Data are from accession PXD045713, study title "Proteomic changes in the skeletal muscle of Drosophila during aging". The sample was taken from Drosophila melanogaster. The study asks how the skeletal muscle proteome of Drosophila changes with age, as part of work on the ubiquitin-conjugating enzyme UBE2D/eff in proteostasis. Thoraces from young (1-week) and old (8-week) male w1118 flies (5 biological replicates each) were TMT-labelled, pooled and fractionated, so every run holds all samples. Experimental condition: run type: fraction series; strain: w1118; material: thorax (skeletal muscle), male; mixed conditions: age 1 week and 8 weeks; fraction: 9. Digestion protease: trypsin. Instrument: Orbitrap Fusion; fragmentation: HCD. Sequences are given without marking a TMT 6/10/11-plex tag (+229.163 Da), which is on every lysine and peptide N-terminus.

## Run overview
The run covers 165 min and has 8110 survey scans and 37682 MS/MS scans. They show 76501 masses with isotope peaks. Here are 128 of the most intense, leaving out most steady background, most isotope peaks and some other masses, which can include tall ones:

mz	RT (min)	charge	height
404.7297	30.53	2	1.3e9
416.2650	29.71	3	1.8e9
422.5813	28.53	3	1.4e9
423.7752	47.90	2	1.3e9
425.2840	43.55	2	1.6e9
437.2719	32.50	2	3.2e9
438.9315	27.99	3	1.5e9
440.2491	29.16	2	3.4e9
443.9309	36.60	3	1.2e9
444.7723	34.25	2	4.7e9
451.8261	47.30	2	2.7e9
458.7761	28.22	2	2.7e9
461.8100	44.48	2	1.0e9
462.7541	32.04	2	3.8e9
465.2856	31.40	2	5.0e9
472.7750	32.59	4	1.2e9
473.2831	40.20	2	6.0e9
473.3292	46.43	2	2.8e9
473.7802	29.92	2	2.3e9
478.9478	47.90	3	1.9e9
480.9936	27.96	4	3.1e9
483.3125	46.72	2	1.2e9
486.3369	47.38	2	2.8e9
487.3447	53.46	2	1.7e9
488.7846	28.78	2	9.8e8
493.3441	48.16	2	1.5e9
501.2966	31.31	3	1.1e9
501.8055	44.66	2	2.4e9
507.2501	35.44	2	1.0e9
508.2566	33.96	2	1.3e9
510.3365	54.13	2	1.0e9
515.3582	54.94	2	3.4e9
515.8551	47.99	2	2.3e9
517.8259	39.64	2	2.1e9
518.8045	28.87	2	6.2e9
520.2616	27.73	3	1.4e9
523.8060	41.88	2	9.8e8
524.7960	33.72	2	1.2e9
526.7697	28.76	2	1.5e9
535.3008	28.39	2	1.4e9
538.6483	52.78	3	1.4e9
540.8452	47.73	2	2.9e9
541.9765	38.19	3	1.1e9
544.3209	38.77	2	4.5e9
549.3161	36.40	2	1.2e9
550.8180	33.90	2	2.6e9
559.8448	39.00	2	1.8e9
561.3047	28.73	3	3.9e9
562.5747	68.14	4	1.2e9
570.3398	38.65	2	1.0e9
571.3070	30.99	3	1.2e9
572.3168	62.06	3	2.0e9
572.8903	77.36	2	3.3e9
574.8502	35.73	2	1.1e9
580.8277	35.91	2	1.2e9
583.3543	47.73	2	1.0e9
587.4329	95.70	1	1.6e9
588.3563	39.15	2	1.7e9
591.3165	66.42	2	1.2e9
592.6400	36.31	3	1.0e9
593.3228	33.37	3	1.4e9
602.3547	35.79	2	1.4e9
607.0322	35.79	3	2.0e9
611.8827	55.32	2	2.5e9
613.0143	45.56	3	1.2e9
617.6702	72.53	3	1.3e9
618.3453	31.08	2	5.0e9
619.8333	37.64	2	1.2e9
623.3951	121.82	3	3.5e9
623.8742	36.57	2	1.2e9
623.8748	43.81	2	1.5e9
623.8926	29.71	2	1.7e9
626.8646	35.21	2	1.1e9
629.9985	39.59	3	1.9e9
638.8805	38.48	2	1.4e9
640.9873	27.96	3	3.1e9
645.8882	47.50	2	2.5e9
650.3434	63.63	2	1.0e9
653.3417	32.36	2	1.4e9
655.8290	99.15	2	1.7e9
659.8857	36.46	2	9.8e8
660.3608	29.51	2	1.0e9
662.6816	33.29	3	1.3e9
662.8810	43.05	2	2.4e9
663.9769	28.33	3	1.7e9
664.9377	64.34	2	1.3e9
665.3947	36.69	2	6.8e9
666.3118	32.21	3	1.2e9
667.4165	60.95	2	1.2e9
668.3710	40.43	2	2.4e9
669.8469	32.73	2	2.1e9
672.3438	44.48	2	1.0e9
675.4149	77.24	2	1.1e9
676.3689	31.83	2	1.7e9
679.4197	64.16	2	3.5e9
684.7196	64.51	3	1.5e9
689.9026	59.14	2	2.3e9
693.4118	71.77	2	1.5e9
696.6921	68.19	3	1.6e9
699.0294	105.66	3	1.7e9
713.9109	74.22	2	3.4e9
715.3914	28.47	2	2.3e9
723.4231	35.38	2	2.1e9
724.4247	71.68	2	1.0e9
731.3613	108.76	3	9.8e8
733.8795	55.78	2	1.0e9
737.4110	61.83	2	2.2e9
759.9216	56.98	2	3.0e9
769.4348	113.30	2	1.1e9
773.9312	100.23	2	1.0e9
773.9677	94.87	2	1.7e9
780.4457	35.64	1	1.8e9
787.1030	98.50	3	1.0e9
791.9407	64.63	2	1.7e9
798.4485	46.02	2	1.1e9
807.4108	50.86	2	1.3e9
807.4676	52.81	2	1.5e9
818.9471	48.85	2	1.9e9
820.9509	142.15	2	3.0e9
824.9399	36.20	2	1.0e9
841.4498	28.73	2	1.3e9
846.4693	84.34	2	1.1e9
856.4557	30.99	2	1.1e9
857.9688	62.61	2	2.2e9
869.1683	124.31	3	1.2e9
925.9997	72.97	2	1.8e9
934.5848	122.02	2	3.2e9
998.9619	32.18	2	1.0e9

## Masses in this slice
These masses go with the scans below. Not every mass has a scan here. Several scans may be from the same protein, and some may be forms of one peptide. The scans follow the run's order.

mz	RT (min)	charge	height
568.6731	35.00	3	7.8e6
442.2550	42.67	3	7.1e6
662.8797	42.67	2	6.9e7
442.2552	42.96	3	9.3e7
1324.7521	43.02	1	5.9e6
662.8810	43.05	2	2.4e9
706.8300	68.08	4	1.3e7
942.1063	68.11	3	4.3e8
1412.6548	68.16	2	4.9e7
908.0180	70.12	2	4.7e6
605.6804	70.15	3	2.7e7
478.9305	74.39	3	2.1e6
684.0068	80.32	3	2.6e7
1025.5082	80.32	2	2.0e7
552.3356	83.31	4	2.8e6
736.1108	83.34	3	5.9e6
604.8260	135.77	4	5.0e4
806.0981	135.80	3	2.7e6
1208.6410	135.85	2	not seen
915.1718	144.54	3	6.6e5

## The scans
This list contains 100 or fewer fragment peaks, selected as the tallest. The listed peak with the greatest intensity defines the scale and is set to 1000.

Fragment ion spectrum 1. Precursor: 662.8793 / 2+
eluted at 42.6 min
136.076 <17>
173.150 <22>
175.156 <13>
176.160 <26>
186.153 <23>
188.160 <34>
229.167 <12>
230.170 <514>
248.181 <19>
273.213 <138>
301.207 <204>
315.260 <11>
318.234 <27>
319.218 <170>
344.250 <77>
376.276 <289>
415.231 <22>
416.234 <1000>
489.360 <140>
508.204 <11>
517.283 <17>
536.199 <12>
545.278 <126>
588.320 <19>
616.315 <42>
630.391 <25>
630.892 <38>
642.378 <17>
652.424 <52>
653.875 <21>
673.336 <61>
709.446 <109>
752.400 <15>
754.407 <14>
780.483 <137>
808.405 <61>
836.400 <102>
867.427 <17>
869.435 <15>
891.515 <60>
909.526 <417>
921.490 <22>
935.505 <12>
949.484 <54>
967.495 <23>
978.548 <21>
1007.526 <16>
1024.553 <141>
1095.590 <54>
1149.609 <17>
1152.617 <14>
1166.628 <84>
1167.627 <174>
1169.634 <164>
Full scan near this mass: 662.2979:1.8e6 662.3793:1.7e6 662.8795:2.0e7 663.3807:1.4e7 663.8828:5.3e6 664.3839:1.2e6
Sequences that fit:
- ADEAGYLK - near certain, 99%
Identified fragments: {"immonium Y": 136.076, "intact tag": 230.170, "a1": 273.213, "b1": 301.207, "y1": 376.276, "b2": 416.234, "y2": 489.360, "a3": 517.283, "b3": 545.278, "a4": 588.320, "b4": 616.315, "y3": 652.424, "p-H2O²⁺": 653.875, "b5": 673.336, "y4": 709.446, "y5": 780.483, "a6": 808.405, "b6": 836.400, "y6-H2O": 891.515, "y6": 909.526, "a7": 921.490, "b7": 949.484, "y7-NH3": 1007.526, "y7": 1024.553}

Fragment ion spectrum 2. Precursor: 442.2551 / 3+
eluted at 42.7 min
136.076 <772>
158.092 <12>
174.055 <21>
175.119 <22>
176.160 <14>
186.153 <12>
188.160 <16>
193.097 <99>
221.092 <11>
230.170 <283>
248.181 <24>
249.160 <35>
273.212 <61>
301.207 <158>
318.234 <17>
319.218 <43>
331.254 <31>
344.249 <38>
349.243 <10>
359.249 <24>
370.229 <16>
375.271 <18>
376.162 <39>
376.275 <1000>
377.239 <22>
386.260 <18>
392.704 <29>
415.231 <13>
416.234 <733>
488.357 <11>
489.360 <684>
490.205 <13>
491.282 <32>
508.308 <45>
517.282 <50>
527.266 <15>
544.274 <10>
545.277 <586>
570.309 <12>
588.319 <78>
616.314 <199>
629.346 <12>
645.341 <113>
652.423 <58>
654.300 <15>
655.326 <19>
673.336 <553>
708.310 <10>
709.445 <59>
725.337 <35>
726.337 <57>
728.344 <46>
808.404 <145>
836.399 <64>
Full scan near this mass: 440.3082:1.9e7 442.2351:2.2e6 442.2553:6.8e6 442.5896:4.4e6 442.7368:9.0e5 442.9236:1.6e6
Same neutral mass as scan 1, in a different charge state and at about the same time. Shared peaks include that scan's b3, b4, b5, b6, y1, y2, y3 and y4.
Sequences that fit:
- ADEAGYLK - near certain, 99%
Identified fragments: {"immonium Y": 136.076, "GY-CO internal": 193.097, "GY internal": 221.092, "intact tag": 230.170, "a1": 273.212, "b1": 301.207, "y1-NH3": 359.249, "y1": 376.275, "b2": 416.234, "y2": 489.360, "a3": 517.282, "b3-H2O": 527.266, "b3": 545.277, "a4": 588.319, "b4": 616.314, "a5": 645.341, "y3": 652.423, "b5-H2O": 655.326, "b5": 673.336, "y4": 709.445, "a6": 808.404, "b6": 836.399}

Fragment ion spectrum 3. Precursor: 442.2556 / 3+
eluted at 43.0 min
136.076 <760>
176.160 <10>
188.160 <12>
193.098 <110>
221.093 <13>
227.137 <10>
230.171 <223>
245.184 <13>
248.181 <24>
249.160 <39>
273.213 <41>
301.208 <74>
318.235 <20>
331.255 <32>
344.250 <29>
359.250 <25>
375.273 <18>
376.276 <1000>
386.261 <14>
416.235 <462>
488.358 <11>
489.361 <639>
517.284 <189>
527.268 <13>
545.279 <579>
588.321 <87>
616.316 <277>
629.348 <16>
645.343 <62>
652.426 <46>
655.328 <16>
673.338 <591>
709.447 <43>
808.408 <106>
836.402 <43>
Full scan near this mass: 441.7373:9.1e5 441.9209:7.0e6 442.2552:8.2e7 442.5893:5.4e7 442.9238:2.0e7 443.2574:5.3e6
Same neutral mass as scan 1, in a different charge state and at about the same time. Shared peaks include scan 1's b3, b4, b5, b6, y1, y2, y3 and y4.
Sequences that fit:
- ADEAGYLK - near certain, 99%
Identified fragments: {"immonium Y": 136.076, "GY-CO internal": 193.098, "GY internal": 221.093, "intact tag": 230.171, "y2²⁺": 245.184, "a1": 273.213, "b1": 301.208, "y1-NH3": 359.250, "y1": 376.276, "b2": 416.235, "y2": 489.361, "a3": 517.284, "b3-H2O": 527.268, "b3": 545.279, "a4": 588.321, "b4": 616.316, "a5": 645.343, "y3": 652.426, "b5-H2O": 655.328, "b5": 673.338, "y4": 709.447, "a6": 808.408, "b6": 836.402}

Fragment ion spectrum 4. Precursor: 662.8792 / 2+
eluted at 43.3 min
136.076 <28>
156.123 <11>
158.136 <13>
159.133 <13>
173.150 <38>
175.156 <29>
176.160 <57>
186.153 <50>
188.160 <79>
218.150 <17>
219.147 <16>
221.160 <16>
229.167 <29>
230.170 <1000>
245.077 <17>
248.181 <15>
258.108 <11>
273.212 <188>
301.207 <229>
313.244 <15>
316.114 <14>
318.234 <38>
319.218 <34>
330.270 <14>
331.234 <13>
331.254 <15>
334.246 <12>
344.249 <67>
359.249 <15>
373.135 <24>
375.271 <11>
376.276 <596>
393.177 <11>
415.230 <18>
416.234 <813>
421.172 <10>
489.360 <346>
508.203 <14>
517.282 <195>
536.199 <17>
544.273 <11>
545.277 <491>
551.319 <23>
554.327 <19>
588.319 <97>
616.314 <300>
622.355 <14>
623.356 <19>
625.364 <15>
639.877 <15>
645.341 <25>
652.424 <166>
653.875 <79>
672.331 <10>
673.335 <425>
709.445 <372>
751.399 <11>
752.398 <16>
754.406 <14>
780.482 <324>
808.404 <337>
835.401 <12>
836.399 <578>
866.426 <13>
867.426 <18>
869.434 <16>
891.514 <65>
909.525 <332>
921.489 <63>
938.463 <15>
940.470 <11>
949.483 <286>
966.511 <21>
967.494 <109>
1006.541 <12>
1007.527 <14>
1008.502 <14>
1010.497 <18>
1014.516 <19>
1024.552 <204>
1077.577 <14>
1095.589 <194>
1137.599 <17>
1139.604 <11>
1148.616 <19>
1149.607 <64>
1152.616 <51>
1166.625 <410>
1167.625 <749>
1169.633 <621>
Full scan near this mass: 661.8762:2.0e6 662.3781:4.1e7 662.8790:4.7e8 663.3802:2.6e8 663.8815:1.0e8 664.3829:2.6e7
Same precursor as scan 1. Recurring here: scan 1's b7, y1, y2, y3, y4, y5, y6 and y7.
Sequences that fit:
- ADEAGYLK - near certain, 99%
Identified fragments: {"immonium Y": 136.076, "intact tag": 230.170, "DE internal": 245.077, "EAG internal": 258.108, "a1": 273.212, "b1": 301.207, "DEA internal": 316.114, "y1-NH3": 359.249, "DEAG internal": 373.135, "y1": 376.276, "b2": 416.234, "EAGY internal": 421.172, "y2": 489.360, "a3": 517.282, "b3": 545.277, "a4": 588.319, "b4": 616.314, "a5": 645.341, "y3": 652.424, "p-H2O²⁺": 653.875, "b5": 673.335, "y4": 709.445, "y5": 780.482, "a6": 808.404, "b6": 836.399, "y6-H2O": 891.514, "y6": 909.525, "a7": 921.489, "b7": 949.483, "y7-H2O": 1006.541, "y7-NH3": 1007.527, "y7": 1024.552}

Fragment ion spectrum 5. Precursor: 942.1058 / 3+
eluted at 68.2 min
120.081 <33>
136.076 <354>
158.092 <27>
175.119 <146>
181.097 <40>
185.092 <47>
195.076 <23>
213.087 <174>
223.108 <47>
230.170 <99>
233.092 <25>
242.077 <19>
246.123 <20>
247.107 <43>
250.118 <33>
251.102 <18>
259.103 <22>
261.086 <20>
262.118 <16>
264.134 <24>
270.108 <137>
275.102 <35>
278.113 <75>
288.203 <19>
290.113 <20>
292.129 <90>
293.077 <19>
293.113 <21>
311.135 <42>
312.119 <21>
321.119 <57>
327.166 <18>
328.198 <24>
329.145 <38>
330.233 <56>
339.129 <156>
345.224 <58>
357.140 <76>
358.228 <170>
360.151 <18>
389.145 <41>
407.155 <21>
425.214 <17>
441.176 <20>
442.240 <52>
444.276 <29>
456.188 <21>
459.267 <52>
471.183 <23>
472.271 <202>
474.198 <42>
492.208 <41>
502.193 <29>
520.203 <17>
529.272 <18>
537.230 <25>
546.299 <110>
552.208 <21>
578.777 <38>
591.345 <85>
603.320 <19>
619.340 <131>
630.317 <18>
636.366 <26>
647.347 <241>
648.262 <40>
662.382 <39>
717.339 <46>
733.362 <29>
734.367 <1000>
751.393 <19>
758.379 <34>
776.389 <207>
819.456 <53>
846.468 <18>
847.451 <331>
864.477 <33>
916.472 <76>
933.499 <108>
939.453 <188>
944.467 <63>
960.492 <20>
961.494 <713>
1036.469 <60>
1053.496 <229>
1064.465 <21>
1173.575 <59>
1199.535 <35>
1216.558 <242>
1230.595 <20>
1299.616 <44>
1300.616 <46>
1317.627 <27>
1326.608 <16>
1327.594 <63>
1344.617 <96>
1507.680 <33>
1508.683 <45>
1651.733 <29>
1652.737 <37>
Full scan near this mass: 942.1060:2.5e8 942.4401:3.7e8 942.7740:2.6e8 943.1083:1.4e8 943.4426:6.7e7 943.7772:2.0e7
Sequences that fit:
- QNFDLNPDGSYQYNYETSNGIR - near certain, 99%
Identified fragments: {"immonium F": 120.081, "immonium Y": 136.076, "y1-NH3": 158.092, "y1": 175.119, "PD-CO internal": 185.092, "PD internal": 213.087, "SY-CO internal": 223.108, "intact tag": 230.170, "SY-H2O internal": 233.092, "YN-CO internal": 250.118, "SY internal": 251.102, "SNG internal": 259.103, "NF internal": 262.118, "YQ-CO internal": 264.134, "PDG internal": 270.108, "YE-H2O internal": 275.102, "YN internal": 278.113, "y2": 288.203, "YQ internal": 292.129, "YE internal": 293.113, "y3-NH3": 328.198, "a1": 330.233, "y3": 345.224, "PDGS internal": 357.140, "b1": 358.228, "TSNG internal": 360.151, "NYE-H2O internal": 389.145, "NYE internal": 407.155, "YNY internal": 441.176, "y4-NH3": 442.240, "a2": 444.276, "y4": 459.267, "b2": 472.271, "PDGSY internal": 520.203, "y5-NH3": 529.272, "y5": 546.299, "a3": 591.345, "b3": 619.340, "y6-NH3": 630.317, "y6": 647.347, "PDGSYQ internal": 648.262, "b4-NH3": 717.339, "b4": 734.367, "y7-H2O": 758.379, "y7": 776.389, "a5": 819.456, "b5": 847.451, "a6": 933.499, "y8": 939.453, "b6-NH3": 944.467, "b6": 961.494, "y9-NH3": 1036.469, "y9": 1053.496, "b8": 1173.575, "y10-NH3": 1199.535, "y10": 1216.558, "b9": 1230.595, "b10-H2O": 1299.616, "b10-H2O M+1": 1300.616, "b10": 1317.627, "y11-H2O": 1326.608, "y11-NH3": 1327.594, "y11": 1344.617, "y12": 1507.680, "y12 M+1": 1508.683, "y14": 1651.733, "y14 M+1": 1652.737}

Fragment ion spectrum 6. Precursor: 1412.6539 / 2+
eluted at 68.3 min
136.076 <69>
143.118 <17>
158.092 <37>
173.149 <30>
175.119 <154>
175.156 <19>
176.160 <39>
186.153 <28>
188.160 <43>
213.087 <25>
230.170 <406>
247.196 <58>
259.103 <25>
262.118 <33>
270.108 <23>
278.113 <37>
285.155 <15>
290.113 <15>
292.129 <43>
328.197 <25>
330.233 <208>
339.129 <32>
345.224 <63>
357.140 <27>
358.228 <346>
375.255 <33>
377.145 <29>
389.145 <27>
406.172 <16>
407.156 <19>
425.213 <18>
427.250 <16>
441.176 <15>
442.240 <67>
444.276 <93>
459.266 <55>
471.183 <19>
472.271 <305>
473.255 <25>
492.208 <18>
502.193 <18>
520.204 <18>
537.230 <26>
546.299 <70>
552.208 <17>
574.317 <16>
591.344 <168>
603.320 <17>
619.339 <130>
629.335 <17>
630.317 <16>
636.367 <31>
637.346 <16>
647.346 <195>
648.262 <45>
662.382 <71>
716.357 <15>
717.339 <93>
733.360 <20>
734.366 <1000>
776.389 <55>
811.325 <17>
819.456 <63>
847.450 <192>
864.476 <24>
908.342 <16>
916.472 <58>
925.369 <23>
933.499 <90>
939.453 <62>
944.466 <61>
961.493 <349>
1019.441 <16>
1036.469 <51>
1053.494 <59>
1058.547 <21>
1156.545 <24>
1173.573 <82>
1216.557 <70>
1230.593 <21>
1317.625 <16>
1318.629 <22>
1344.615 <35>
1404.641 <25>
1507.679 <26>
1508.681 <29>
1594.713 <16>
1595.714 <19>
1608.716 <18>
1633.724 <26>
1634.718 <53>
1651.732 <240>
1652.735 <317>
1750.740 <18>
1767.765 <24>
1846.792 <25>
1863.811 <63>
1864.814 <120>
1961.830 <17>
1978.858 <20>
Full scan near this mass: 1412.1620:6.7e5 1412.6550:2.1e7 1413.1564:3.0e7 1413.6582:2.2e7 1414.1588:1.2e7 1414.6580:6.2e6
The same neutral mass as scan 5, in a different charge state and at about the same time. Shared peaks include that scan's y6, y7, y8, y9, y10, y11, y12 and y14.
Sequences that fit:
- QNFDLNPDGSYQYNYETSNGIR - near certain, 99%
Identified fragments: {"immonium Y": 136.076, "y1-NH3": 158.092, "y1": 175.119, "PD internal": 213.087, "intact tag": 230.170, "SNG internal": 259.103, "NF internal": 262.118, "PDG internal": 270.108, "YN internal": 278.113, "NGI internal": 285.155, "YQ internal": 292.129, "y3-NH3": 328.197, "a1": 330.233, "y3": 345.224, "PDGS internal": 357.140, "b1": 358.228, "NFD internal": 377.145, "NYE-H2O internal": 389.145, "QYN internal": 406.172, "NYE internal": 407.156, "YNY internal": 441.176, "y4-NH3": 442.240, "a2": 444.276, "y4": 459.266, "b2": 472.271, "PDGSY internal": 520.204, "y5": 546.299, "a3": 591.344, "b3": 619.339, "y6-H2O": 629.335, "y6-NH3": 630.317, "y6": 647.346, "PDGSYQ internal": 648.262, "b4-H2O": 716.357, "b4-NH3": 717.339, "b4": 734.366, "y7": 776.389, "a5": 819.456, "b5": 847.450, "a6": 933.499, "y8": 939.453, "b6-NH3": 944.466, "b6": 961.493, "y9-NH3": 1036.469, "y9": 1053.494, "b7": 1058.547, "b8-NH3": 1156.545, "b8": 1173.573, "y10": 1216.557, "b9": 1230.593, "b10": 1317.625, "b10 M+1": 1318.629, "y11": 1344.615, "y12": 1507.679, "y12 M+1": 1508.681, "y13": 1594.713, "y13 M+1": 1595.714, "y14-H2O": 1633.724, "y14-NH3": 1634.718, "y14": 1651.732, "y14 M+1": 1652.735, "y16-NH3": 1846.792, "y16": 1863.811, "y16 M+1": 1864.814}

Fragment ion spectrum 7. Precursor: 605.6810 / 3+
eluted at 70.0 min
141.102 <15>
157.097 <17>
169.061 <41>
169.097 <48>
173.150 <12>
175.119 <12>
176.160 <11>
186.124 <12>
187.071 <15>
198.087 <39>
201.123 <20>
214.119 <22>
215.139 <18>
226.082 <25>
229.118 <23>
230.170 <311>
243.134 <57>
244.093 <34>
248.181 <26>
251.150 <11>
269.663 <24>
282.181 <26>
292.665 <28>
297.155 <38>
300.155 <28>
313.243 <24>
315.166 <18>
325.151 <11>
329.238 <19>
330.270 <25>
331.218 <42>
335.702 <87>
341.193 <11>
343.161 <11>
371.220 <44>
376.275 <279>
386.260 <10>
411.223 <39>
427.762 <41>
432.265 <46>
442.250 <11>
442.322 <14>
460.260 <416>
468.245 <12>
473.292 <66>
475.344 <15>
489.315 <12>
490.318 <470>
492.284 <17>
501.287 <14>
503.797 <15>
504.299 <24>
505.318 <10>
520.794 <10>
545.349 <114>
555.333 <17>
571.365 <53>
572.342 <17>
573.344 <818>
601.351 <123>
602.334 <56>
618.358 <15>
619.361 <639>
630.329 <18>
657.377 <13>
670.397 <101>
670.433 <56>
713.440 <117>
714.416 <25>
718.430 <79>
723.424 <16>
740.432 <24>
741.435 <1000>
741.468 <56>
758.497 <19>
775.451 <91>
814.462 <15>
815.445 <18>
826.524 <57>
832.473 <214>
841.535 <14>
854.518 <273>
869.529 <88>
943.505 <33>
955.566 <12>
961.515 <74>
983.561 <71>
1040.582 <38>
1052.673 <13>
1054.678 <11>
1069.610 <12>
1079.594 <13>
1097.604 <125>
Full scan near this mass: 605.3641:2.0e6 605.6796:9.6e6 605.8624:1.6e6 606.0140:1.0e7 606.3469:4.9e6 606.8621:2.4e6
Sequences that fit:
- TEIPALEGGVENK - near certain, 99%
Identified fragments: {"PA-CO internal": 141.102, "GV internal": 157.097, "EG-H2O internal": 169.061, "PA internal": 169.097, "EG internal": 187.071, "VE-CO internal": 201.123, "GGV internal": 214.119, "EI-CO internal": 215.139, "EN-H2O internal": 226.082, "VE internal": 229.118, "intact tag": 230.170, "EI internal": 243.134, "EN internal": 244.093, "IPA internal": 282.181, "LEG internal": 300.155, "VEN-H2O internal": 325.151, "b1": 331.218, "VEN internal": 343.161, "y1": 376.275, "EIPA internal": 411.223, "a2": 432.265, "b2-H2O": 442.250, "b2": 460.260, "PALEG internal": 468.245, "y2-NH3": 473.292, "y2": 490.318, "a3": 545.349, "b3-H2O": 555.333, "b3": 573.344, "y3-H2O": 601.351, "y3-NH3": 602.334, "y3": 619.361, "b4": 670.397, "a5": 713.440, "y4": 718.430, "b5-H2O": 723.424, "b5": 741.435, "y5": 775.451, "y6-H2O": 814.462, "y6-NH3": 815.445, "a6": 826.524, "y6": 832.473, "b6": 854.518, "y7-H2O": 943.505, "a7": 955.566, "y7": 961.515, "b7": 983.561, "b8": 1040.582, "a9": 1069.610, "b9-H2O": 1079.594, "b9": 1097.604}

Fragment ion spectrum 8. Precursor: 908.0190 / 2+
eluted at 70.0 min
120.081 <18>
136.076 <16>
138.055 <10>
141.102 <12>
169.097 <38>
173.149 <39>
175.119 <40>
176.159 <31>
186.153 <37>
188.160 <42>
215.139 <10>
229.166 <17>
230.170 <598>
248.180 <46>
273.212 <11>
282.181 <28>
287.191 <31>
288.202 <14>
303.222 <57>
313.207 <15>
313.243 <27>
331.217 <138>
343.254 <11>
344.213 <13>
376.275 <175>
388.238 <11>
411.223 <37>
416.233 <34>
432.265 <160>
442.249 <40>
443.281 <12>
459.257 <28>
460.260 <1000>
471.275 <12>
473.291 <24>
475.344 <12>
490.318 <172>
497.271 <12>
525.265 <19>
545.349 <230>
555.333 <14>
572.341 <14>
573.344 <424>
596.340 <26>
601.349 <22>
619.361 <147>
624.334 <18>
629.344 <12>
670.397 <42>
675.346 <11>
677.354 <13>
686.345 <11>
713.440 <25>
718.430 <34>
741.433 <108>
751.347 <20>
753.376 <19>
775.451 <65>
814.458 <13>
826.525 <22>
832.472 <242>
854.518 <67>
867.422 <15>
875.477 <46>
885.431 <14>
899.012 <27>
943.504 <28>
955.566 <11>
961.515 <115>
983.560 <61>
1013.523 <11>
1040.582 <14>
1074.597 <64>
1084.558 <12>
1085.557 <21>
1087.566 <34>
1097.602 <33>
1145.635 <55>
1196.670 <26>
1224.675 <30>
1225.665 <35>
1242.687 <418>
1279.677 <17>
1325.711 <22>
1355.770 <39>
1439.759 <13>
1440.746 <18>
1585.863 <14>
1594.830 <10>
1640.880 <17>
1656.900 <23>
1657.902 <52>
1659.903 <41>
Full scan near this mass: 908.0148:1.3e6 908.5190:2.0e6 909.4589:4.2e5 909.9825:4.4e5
Same neutral mass as scan 7, at another charge and at about the same time. Shared peaks include scan 7's b9, y1, y2, y3, y4, y5, y6 and y7.
Sequences that fit:
- TEIPALEGGVENK - near certain, 99%
Identified fragments: {"PA-CO internal": 141.102, "PA internal": 169.097, "intact tag": 230.170, "IPA internal": 282.181, "a1": 303.222, "b1": 331.217, "y1": 376.275, "EIPA internal": 411.223, "a2": 432.265, "b2-H2O": 442.249, "b2": 460.260, "y2-NH3": 473.291, "y2": 490.318, "PALEGG internal": 525.265, "a3": 545.349, "b3-H2O": 555.333, "b3": 573.344, "y3-H2O": 601.349, "y3": 619.361, "b4": 670.397, "a5": 713.440, "y4": 718.430, "b5": 741.433, "y5": 775.451, "y6-H2O": 814.458, "a6": 826.525, "y6": 832.472, "b6": 854.518, "p-H2O²⁺": 899.012, "y7-H2O": 943.504, "a7": 955.566, "y7": 961.515, "b7": 983.560, "b8": 1040.582, "y8": 1074.597, "b9": 1097.602, "y9": 1145.635, "b10": 1196.670, "y10-H2O": 1224.675, "y10-NH3": 1225.665, "y10": 1242.687, "b11": 1325.711, "y11": 1355.770, "b12": 1439.759}

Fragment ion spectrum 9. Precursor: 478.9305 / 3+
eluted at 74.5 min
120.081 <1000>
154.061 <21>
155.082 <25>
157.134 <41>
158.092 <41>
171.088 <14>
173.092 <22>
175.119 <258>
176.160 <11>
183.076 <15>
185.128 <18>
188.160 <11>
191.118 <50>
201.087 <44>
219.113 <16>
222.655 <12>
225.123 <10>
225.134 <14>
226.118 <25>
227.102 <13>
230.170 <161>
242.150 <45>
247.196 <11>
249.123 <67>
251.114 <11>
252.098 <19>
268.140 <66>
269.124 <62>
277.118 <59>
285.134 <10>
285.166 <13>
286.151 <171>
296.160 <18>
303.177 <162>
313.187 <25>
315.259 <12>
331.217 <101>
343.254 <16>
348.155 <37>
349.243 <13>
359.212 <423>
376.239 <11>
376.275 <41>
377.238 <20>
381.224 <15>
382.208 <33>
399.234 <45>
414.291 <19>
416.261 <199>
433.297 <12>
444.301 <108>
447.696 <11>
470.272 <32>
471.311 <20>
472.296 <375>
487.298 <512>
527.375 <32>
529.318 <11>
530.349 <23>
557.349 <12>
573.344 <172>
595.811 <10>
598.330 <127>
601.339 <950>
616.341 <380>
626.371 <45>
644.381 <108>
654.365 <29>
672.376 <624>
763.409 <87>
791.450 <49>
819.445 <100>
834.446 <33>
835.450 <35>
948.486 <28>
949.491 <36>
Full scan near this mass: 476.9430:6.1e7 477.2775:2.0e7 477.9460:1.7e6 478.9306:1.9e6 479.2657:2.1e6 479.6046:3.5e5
Sequences that fit:
- EIEAFEALQR - near certain, 99%
Identified fragments: {"immonium F": 120.081, "AL-CO internal": 157.134, "y1-NH3": 158.092, "EA-CO internal": 173.092, "y1": 175.119, "EA-H2O internal": 183.076, "AL internal": 185.128, "AF-CO internal": 191.118, "EA internal": 201.087, "AF internal": 219.113, "intact tag": 230.170, "LQ internal": 242.150, "FE-CO internal": 249.123, "FE internal": 277.118, "y2-H2O": 285.166, "y2-NH3": 286.151, "y2": 303.177, "ALQ internal": 313.187, "a1": 331.217, "EAF internal": 348.155, "b1": 359.212, "y6²⁺": 382.208, "y3-NH3": 399.234, "y3": 416.261, "a2": 444.301, "y4-NH3": 470.272, "b2": 472.296, "y4": 487.298, "a3": 573.344, "y5-H2O": 598.330, "b3": 601.339, "y5": 616.341, "a4": 644.381, "b4-H2O": 654.365, "b4": 672.376, "y6": 763.409, "a5": 791.450, "b5": 819.445, "y7": 834.446, "y7 M+1": 835.450, "b6": 948.486}

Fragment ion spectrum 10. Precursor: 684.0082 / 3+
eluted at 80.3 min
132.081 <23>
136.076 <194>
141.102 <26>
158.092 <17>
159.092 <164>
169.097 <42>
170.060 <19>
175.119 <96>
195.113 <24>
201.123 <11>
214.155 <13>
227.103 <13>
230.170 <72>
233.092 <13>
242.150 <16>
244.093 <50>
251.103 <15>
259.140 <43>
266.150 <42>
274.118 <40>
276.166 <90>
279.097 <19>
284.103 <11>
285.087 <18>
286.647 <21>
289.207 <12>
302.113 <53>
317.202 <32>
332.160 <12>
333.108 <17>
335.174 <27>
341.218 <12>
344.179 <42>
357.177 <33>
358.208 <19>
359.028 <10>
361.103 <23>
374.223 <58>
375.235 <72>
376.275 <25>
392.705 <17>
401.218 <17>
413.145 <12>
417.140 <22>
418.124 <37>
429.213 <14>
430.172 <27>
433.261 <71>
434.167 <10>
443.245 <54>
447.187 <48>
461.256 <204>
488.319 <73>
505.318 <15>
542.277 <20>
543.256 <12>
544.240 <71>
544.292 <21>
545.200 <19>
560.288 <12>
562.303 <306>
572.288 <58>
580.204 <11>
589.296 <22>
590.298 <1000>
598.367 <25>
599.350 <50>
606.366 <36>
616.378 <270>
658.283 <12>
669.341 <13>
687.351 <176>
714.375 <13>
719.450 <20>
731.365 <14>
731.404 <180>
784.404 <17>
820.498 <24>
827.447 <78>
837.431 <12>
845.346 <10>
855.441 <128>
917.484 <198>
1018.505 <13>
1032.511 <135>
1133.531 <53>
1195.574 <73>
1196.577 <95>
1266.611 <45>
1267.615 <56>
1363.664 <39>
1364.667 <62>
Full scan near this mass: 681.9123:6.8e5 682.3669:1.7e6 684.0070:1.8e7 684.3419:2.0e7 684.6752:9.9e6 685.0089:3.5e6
Sequences that fit:
- SGSEPPAYDWDQLVTR - near certain, 99%
Identified fragments: {"immonium Y": 136.076, "PA-CO internal": 141.102, "y1-NH3": 158.092, "immonium W": 159.092, "PA internal": 169.097, "y1": 175.119, "PP internal": 195.113, "VT internal": 201.123, "QL-CO internal": 214.155, "EP internal": 227.103, "intact tag": 230.170, "QL internal": 242.150, "DQ internal": 244.093, "YD-CO internal": 251.103, "y2-NH3": 259.140, "PPA internal": 266.150, "DW-CO internal": 274.118, "y2": 276.166, "YD internal": 279.097, "a1": 289.207, "DW internal": 302.113, "b1": 317.202, "PAY internal": 332.160, "QLV internal": 341.218, "DQL internal": 357.177, "y3-NH3": 358.208, "b2": 374.223, "y3": 375.235, "DWD internal": 417.140, "PPAY internal": 429.213, "WDQ internal": 430.172, "a3": 433.261, "b3-H2O": 443.245, "PAYD internal": 447.187, "b3": 461.256, "y4": 488.319, "WDQL internal": 543.256, "PPAYD internal": 544.240, "DWDQ internal": 545.200, "a4": 562.303, "b4-H2O": 572.288, "YDWD internal": 580.204, "b4": 590.298, "y5-H2O": 598.367, "y5-NH3": 599.350, "y5": 616.378, "b5-H2O": 669.341, "b5": 687.351, "y6-NH3": 714.375, "y6": 731.404, "b6": 784.404, "a7": 827.447, "b7-H2O": 837.431, "b7": 855.441, "y7": 917.484, "b8": 1018.505, "y8": 1032.511, "b9": 1133.531, "y9": 1195.574, "y9 M+1": 1196.577, "y10": 1266.611, "y10 M+1": 1267.615, "y11": 1363.664, "y11 M+1": 1364.667}

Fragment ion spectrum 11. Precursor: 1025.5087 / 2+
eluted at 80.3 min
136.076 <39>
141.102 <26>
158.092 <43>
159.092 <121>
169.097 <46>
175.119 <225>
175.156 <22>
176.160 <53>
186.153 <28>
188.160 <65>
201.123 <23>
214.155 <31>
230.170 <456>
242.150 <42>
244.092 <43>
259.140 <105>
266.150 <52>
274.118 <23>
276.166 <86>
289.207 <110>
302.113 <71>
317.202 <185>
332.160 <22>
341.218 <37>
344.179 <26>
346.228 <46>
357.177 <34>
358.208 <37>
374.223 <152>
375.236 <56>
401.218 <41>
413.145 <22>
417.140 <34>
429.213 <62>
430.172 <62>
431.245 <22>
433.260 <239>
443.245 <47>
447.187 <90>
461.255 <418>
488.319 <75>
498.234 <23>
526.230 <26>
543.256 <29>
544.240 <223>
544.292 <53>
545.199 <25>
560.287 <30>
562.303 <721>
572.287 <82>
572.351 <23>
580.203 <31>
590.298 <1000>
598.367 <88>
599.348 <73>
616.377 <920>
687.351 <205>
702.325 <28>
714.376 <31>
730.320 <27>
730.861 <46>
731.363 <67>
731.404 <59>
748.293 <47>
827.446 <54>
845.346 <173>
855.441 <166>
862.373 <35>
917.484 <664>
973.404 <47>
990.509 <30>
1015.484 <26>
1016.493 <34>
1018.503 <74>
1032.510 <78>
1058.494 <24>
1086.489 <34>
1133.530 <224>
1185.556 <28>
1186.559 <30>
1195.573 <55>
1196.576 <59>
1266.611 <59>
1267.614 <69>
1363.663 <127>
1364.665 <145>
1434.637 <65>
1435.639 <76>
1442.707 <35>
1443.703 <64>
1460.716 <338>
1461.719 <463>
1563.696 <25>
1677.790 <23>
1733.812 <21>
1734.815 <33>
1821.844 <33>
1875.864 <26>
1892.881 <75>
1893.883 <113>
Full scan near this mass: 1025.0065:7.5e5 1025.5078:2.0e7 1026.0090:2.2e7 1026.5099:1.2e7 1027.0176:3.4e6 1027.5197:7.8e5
Same neutral mass as scan 10, in a different charge state and at about the same time. The peaks in common include that scan's y4, y5, y6, y7, y8, y9, y10 and y11.
Sequences that fit:
- SGSEPPAYDWDQLVTR - near certain, 99%
Identified fragments: {"immonium Y": 136.076, "PA-CO internal": 141.102, "y1-NH3": 158.092, "immonium W": 159.092, "PA internal": 169.097, "y1": 175.119, "VT internal": 201.123, "QL-CO internal": 214.155, "intact tag": 230.170, "QL internal": 242.150, "DQ internal": 244.092, "y2-NH3": 259.140, "PPA internal": 266.150, "DW-CO internal": 274.118, "y2": 276.166, "a1": 289.207, "DW internal": 302.113, "b1": 317.202, "PAY internal": 332.160, "QLV internal": 341.218, "a2": 346.228, "DQL internal": 357.177, "y3-NH3": 358.208, "b2": 374.223, "y3": 375.236, "DWD internal": 417.140, "PPAY internal": 429.213, "WDQ internal": 430.172, "a3": 433.260, "b3-H2O": 443.245, "PAYD internal": 447.187, "b3": 461.255, "y4": 488.319, "WDQL internal": 543.256, "PPAYD internal": 544.240, "DWDQ internal": 545.199, "a4": 562.303, "b4-H2O": 572.287, "YDWD internal": 580.203, "b4": 590.298, "y5-H2O": 598.367, "y5-NH3": 599.348, "y5": 616.377, "b5": 687.351, "y6-NH3": 714.376, "PPAYDW internal": 730.320, "y12²⁺": 730.861, "y12²⁺ M+1": 731.363, "y6": 731.404, "PAYDWD internal": 748.293, "a7": 827.446, "b7": 855.441, "y7": 917.484, "a8": 990.509, "y8-NH3": 1015.484, "p-H2O²⁺": 1016.493, "b8": 1018.503, "y8": 1032.510, "b9": 1133.530, "y9": 1195.573, "y9 M+1": 1196.576, "y10": 1266.611, "y10 M+1": 1267.614, "y11": 1363.663, "y11 M+1": 1364.665, "b11": 1434.637, "b11 M+1": 1435.639, "y12-H2O": 1442.707, "y12": 1460.716, "y12 M+1": 1461.719, "y15": 1733.812, "y15 M+1": 1734.815}

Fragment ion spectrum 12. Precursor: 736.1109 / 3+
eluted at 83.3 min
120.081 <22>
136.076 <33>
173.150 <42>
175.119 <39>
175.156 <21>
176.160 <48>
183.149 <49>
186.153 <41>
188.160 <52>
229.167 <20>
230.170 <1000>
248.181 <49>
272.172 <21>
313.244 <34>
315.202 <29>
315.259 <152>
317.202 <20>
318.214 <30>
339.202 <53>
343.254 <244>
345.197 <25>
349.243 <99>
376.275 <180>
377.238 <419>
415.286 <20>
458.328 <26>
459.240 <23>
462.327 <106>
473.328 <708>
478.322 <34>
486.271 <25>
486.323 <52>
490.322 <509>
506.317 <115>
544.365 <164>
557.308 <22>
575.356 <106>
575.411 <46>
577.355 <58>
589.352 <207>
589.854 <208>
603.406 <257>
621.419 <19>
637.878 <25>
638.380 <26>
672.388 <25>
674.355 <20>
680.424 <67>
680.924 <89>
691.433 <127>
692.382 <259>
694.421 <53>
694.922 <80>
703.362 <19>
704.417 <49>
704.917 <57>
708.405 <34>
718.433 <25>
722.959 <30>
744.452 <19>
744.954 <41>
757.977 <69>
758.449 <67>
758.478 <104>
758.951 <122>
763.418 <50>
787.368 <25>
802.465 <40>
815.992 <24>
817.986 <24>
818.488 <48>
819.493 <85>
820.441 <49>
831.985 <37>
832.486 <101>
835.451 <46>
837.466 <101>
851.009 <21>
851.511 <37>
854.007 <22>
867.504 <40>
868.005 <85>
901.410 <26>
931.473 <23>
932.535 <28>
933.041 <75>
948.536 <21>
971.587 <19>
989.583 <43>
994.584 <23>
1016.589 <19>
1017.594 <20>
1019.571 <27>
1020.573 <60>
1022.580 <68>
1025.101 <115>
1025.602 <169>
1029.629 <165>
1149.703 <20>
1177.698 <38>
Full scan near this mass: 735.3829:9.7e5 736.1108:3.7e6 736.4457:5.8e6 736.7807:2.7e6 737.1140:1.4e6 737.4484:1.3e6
Sequences that fit:
- LYADAGKPIQFAPK - near certain, 99%
Identified fragments: {"immonium F": 120.081, "immonium Y": 136.076, "intact tag": 230.170, "a1": 315.259, "PIQ internal": 339.202, "b1": 343.254, "y1": 376.275, "y2": 473.328, "a2": 478.322, "PIQF internal": 486.271, "AGK internal": 486.323, "b2": 506.317, "y3": 544.365, "PIQFA internal": 557.308, "b3": 577.355, "b7²⁺": 589.352, "b7²⁺ M+1": 589.854, "b8²⁺": 637.878, "b8²⁺ M+1": 638.380, "y4": 691.433, "b4": 692.382, "b9²⁺": 694.421, "b9²⁺ M+1": 694.922, "y10²⁺": 757.977, "b10²⁺": 758.449, "y10²⁺ M+1": 758.478, "b10²⁺ M+1": 758.951, "b5": 763.418, "y5-NH3": 802.465, "y5": 819.493, "b6": 820.441, "b11²⁺": 831.985, "y12²⁺": 851.009, "y12²⁺ M+1": 851.511, "b12²⁺": 867.504, "y13²⁺": 932.535, "y7": 1029.629, "a7": 1149.703, "b7": 1177.698}

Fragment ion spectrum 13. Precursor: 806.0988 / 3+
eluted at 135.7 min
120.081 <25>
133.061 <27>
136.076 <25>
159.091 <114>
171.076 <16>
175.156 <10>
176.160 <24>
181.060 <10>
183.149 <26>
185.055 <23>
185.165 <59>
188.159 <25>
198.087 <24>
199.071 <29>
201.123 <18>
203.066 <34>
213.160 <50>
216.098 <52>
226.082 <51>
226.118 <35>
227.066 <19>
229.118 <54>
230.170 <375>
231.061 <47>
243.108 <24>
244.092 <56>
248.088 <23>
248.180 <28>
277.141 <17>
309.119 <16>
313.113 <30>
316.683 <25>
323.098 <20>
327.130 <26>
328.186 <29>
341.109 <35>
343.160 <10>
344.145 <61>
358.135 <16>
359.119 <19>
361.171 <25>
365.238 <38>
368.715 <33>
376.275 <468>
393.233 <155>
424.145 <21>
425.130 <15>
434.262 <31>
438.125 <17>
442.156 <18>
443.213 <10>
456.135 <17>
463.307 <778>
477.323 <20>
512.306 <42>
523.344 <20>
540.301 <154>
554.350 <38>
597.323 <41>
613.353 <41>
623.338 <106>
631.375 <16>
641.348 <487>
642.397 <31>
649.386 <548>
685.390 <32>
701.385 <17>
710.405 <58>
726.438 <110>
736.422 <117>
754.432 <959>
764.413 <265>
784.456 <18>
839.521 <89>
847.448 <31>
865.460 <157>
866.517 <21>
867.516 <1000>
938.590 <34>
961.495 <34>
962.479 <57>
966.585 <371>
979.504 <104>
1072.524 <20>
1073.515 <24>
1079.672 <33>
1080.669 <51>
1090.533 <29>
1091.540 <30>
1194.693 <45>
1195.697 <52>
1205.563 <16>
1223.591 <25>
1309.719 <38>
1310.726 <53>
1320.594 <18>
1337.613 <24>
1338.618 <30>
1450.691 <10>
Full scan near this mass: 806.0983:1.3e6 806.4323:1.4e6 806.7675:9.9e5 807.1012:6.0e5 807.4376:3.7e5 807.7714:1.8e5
Sequences that fit:
- YFTLLVLDDQNTDWSK - near certain, 99%
Identified fragments: {"immonium F": 120.081, "immonium Y": 136.076, "immonium W": 159.091, "LV-CO internal": 185.165, "NT-H2O internal": 198.087, "LD-CO internal": 201.123, "DD-CO internal": 203.066, "LV internal": 213.160, "NT internal": 216.098, "LD internal": 229.118, "intact tag": 230.170, "DD internal": 231.061, "QN internal": 243.108, "DQ internal": 244.092, "y3-NH3²⁺": 316.683, "VLD internal": 328.186, "LDD internal": 344.145, "DQN internal": 358.135, "DDQ internal": 359.119, "a1": 365.238, "y1": 376.275, "b1": 393.233, "VLDD internal": 443.213, "y2": 463.307, "a2": 512.306, "b2": 540.301, "a3": 613.353, "b3-H2O": 623.338, "y3-H2O": 631.375, "b3": 641.348, "y3": 649.386, "a4": 726.438, "b4-H2O": 736.422, "b4": 754.432, "y4": 764.413, "a5": 839.521, "y5-H2O": 847.448, "y5": 865.460, "b5": 867.516, "a6": 938.590, "y6-H2O": 961.495, "y6-NH3": 962.479, "b6": 966.585, "y6": 979.504, "b7": 1079.672, "y7-NH3": 1090.533, "y7-NH3 M+1": 1091.540, "b8": 1194.693, "b8 M+1": 1195.697, "y8-NH3": 1205.563, "b9": 1309.719, "b9 M+1": 1310.726, "y9-NH3": 1320.594, "y9": 1337.613, "y9 M+1": 1338.618, "y10": 1450.691}

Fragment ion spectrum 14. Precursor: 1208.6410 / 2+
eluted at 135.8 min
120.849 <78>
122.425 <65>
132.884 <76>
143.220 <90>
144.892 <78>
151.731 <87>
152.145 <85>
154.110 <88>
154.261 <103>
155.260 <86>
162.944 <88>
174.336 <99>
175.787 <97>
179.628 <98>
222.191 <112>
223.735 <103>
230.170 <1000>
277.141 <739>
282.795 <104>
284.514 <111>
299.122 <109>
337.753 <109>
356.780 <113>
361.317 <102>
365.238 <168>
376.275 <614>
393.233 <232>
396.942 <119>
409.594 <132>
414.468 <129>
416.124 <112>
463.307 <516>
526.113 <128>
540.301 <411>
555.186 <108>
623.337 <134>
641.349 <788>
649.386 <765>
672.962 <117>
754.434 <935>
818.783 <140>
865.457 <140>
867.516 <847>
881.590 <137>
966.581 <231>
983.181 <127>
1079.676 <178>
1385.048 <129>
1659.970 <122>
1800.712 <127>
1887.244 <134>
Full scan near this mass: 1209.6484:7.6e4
The same neutral mass as scan 13, at another charge and at about the same time. Shared peaks include that scan's b4, b5, b6, b7, y1, y2, y3 and y5.
Sequences that fit:
- YFTLLVLDDQNTDWSK - near certain, 99%
Identified fragments: {"intact tag": 230.170, "a1": 365.238, "y1": 376.275, "b1": 393.233, "y2": 463.307, "b2": 540.301, "b3-H2O": 623.337, "b3": 641.349, "y3": 649.386, "b4": 754.434, "y5": 865.457, "b5": 867.516, "b6": 966.581, "b7": 1079.676}

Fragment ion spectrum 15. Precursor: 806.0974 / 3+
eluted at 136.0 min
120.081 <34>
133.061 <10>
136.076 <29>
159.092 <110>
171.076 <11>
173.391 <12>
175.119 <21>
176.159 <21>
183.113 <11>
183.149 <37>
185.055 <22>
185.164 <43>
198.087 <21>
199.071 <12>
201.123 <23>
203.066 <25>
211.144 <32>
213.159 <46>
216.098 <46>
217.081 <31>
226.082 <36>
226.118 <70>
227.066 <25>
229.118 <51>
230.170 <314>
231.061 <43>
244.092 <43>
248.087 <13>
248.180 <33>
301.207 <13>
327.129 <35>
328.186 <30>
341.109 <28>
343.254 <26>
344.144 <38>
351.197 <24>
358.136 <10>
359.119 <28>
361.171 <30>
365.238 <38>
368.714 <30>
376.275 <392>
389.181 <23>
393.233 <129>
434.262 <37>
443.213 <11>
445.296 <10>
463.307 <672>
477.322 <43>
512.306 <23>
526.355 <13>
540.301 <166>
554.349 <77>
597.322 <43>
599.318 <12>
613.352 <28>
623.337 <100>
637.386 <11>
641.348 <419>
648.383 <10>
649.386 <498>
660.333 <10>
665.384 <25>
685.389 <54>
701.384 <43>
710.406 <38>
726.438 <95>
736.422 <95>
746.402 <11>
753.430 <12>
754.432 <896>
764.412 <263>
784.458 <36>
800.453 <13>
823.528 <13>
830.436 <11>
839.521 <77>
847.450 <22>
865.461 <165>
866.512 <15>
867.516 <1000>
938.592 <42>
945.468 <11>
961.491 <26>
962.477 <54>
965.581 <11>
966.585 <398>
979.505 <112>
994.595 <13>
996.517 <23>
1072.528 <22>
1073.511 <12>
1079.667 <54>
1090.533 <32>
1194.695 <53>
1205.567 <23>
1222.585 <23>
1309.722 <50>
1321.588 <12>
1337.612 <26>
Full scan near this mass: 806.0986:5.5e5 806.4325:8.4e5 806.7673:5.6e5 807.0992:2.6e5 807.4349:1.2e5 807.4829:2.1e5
Same neutral mass as scan 14, in a different charge state and at about the same time. Shared peaks include scan 14's b4, b5, b6, b7, y1, y2, y3 and y5.
Sequences that fit:
- YFTLLVLDDQNTDWSK - near certain, 99%
Identified fragments: {"immonium F": 120.081, "immonium Y": 136.076, "immonium W": 159.092, "LV-CO internal": 185.164, "NT-H2O internal": 198.087, "TD-H2O internal": 199.071, "LD-CO internal": 201.123, "DD-CO internal": 203.066, "LV internal": 213.159, "NT internal": 216.098, "TD internal": 217.081, "LD internal": 229.118, "intact tag": 230.170, "DD internal": 231.061, "DQ internal": 244.092, "VLD internal": 328.186, "LDD internal": 344.144, "DQN internal": 358.136, "DDQ internal": 359.119, "a1": 365.238, "y1": 376.275, "b1": 393.233, "VLDD internal": 443.213, "y2-H2O": 445.296, "y2": 463.307, "a2": 512.306, "b2": 540.301, "a3": 613.352, "b3-H2O": 623.337, "b3": 641.348, "y3": 649.386, "a4": 726.438, "b4-H2O": 736.422, "y4-H2O": 746.402, "b4": 754.432, "y4": 764.412, "a5": 839.521, "y5-H2O": 847.450, "y5": 865.461, "b5": 867.516, "a6": 938.592, "y6-H2O": 961.491, "y6-NH3": 962.477, "b6": 966.585, "y6": 979.505, "b7": 1079.667, "y7-NH3": 1090.533, "b8": 1194.695, "y8-NH3": 1205.567, "y8": 1222.585, "b9": 1309.722, "y9": 1337.612}

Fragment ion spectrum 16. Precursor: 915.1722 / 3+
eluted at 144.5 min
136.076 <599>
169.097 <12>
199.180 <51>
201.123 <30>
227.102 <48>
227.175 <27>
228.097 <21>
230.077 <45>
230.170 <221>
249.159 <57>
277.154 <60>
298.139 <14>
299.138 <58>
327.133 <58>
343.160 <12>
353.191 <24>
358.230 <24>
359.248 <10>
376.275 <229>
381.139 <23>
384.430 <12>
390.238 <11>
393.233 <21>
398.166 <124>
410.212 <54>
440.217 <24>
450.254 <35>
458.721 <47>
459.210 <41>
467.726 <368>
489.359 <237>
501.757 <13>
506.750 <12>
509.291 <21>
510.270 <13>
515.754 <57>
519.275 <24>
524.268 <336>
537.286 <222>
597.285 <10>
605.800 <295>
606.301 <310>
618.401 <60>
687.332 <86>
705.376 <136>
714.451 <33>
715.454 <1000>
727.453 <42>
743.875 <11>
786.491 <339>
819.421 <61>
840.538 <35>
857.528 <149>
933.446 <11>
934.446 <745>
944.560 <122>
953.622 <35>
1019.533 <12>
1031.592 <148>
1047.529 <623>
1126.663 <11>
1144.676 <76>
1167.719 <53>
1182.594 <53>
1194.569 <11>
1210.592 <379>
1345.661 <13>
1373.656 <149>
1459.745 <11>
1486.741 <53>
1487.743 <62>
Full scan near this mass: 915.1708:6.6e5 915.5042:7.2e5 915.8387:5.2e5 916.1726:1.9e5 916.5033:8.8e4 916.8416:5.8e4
Sequences that fit:
- YGSPANDLYYLILSSAAPELK - near certain, 99%
Identified fragments: {"immonium Y": 136.076, "PA internal": 169.097, "LI-CO internal": 199.180, "LS internal": 201.123, "PE internal": 227.102, "LI internal": 227.175, "ND internal": 230.077, "intact tag": 230.170, "LY-CO internal": 249.159, "LY internal": 277.154, "APE internal": 298.139, "YY-CO internal": 299.138, "YY internal": 327.133, "NDL internal": 343.160, "y4²⁺": 358.230, "y1-NH3": 359.248, "y1": 376.275, "YLI internal": 390.238, "b1": 393.233, "PAND internal": 398.166, "LYY internal": 440.217, "b2": 450.254, "y2": 489.359, "a3": 509.291, "b3-H2O": 519.275, "b3": 537.286, "y3": 618.401, "b5": 705.376, "y4": 715.454, "y5": 786.491, "b6": 819.421, "y6": 857.528, "b7": 934.446, "y7": 944.560, "a8": 1019.533, "y8": 1031.592, "b8": 1047.529, "y9-H2O": 1126.663, "y9": 1144.676, "a9": 1182.594, "b9": 1210.592, "a10": 1345.661, "b10": 1373.656, "b11": 1486.741, "b11 M+1": 1487.743}

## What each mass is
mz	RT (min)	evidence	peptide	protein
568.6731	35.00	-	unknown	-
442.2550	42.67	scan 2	ADEAGYLK	IP05065p (Q29QJ2)
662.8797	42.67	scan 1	ADEAGYLK	IP05065p (Q29QJ2)
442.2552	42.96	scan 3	ADEAGYLK	IP05065p (Q29QJ2)
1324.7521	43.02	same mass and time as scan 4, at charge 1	ADEAGYLK	IP05065p (Q29QJ2)
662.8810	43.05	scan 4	ADEAGYLK	IP05065p (Q29QJ2)
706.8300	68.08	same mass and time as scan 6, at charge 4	QNFDLNPDGSYQYNYETSNGIR	IP05065p (Q29QJ2)
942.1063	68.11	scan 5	QNFDLNPDGSYQYNYETSNGIR	IP05065p (Q29QJ2)
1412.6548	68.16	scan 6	QNFDLNPDGSYQYNYETSNGIR	IP05065p (Q29QJ2)
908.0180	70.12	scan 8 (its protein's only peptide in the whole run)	TEIPALEGGVENK	Oligopeptide transporter 1 (X2JCG8) (rests on one peptide)
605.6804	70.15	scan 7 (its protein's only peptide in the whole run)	TEIPALEGGVENK	Oligopeptide transporter 1 (X2JCG8) (rests on one peptide)
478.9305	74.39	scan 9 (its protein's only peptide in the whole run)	EIEAFEALQR	Pect (rests on one peptide)
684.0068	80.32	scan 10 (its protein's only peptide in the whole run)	SGSEPPAYDWDQLVTR	SD17025p (Q9VP50) (rests on one peptide)
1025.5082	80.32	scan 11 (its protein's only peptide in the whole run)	SGSEPPAYDWDQLVTR	SD17025p (Q9VP50) (rests on one peptide)
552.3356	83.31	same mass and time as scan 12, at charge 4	LYADAGKPIQFAPK	IP12379p (Q29QT8)
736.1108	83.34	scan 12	LYADAGKPIQFAPK	IP12379p (Q29QT8)
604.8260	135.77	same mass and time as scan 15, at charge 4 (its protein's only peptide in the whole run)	YFTLLVLDDQNTDWSK	Syn (rests on one peptide)
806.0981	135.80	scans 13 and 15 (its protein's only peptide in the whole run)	YFTLLVLDDQNTDWSK	Syn (rests on one peptide)
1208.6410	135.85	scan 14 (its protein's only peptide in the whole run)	YFTLLVLDDQNTDWSK	Syn (rests on one peptide)
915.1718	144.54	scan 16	YGSPANDLYYLILSSAAPELK	IP12379p (Q29QT8)

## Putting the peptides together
- Scans 1, 2, 3, 4, 5 and 6: 2 peptides of IP05065p (Q29QJ2). These scans cover residues 61-90 of its 150 residues.
- Scans 12 and 16: 2 peptides of IP12379p (Q29QT8). These scans cover residues 118-131 and 293-313 of its 419 residues.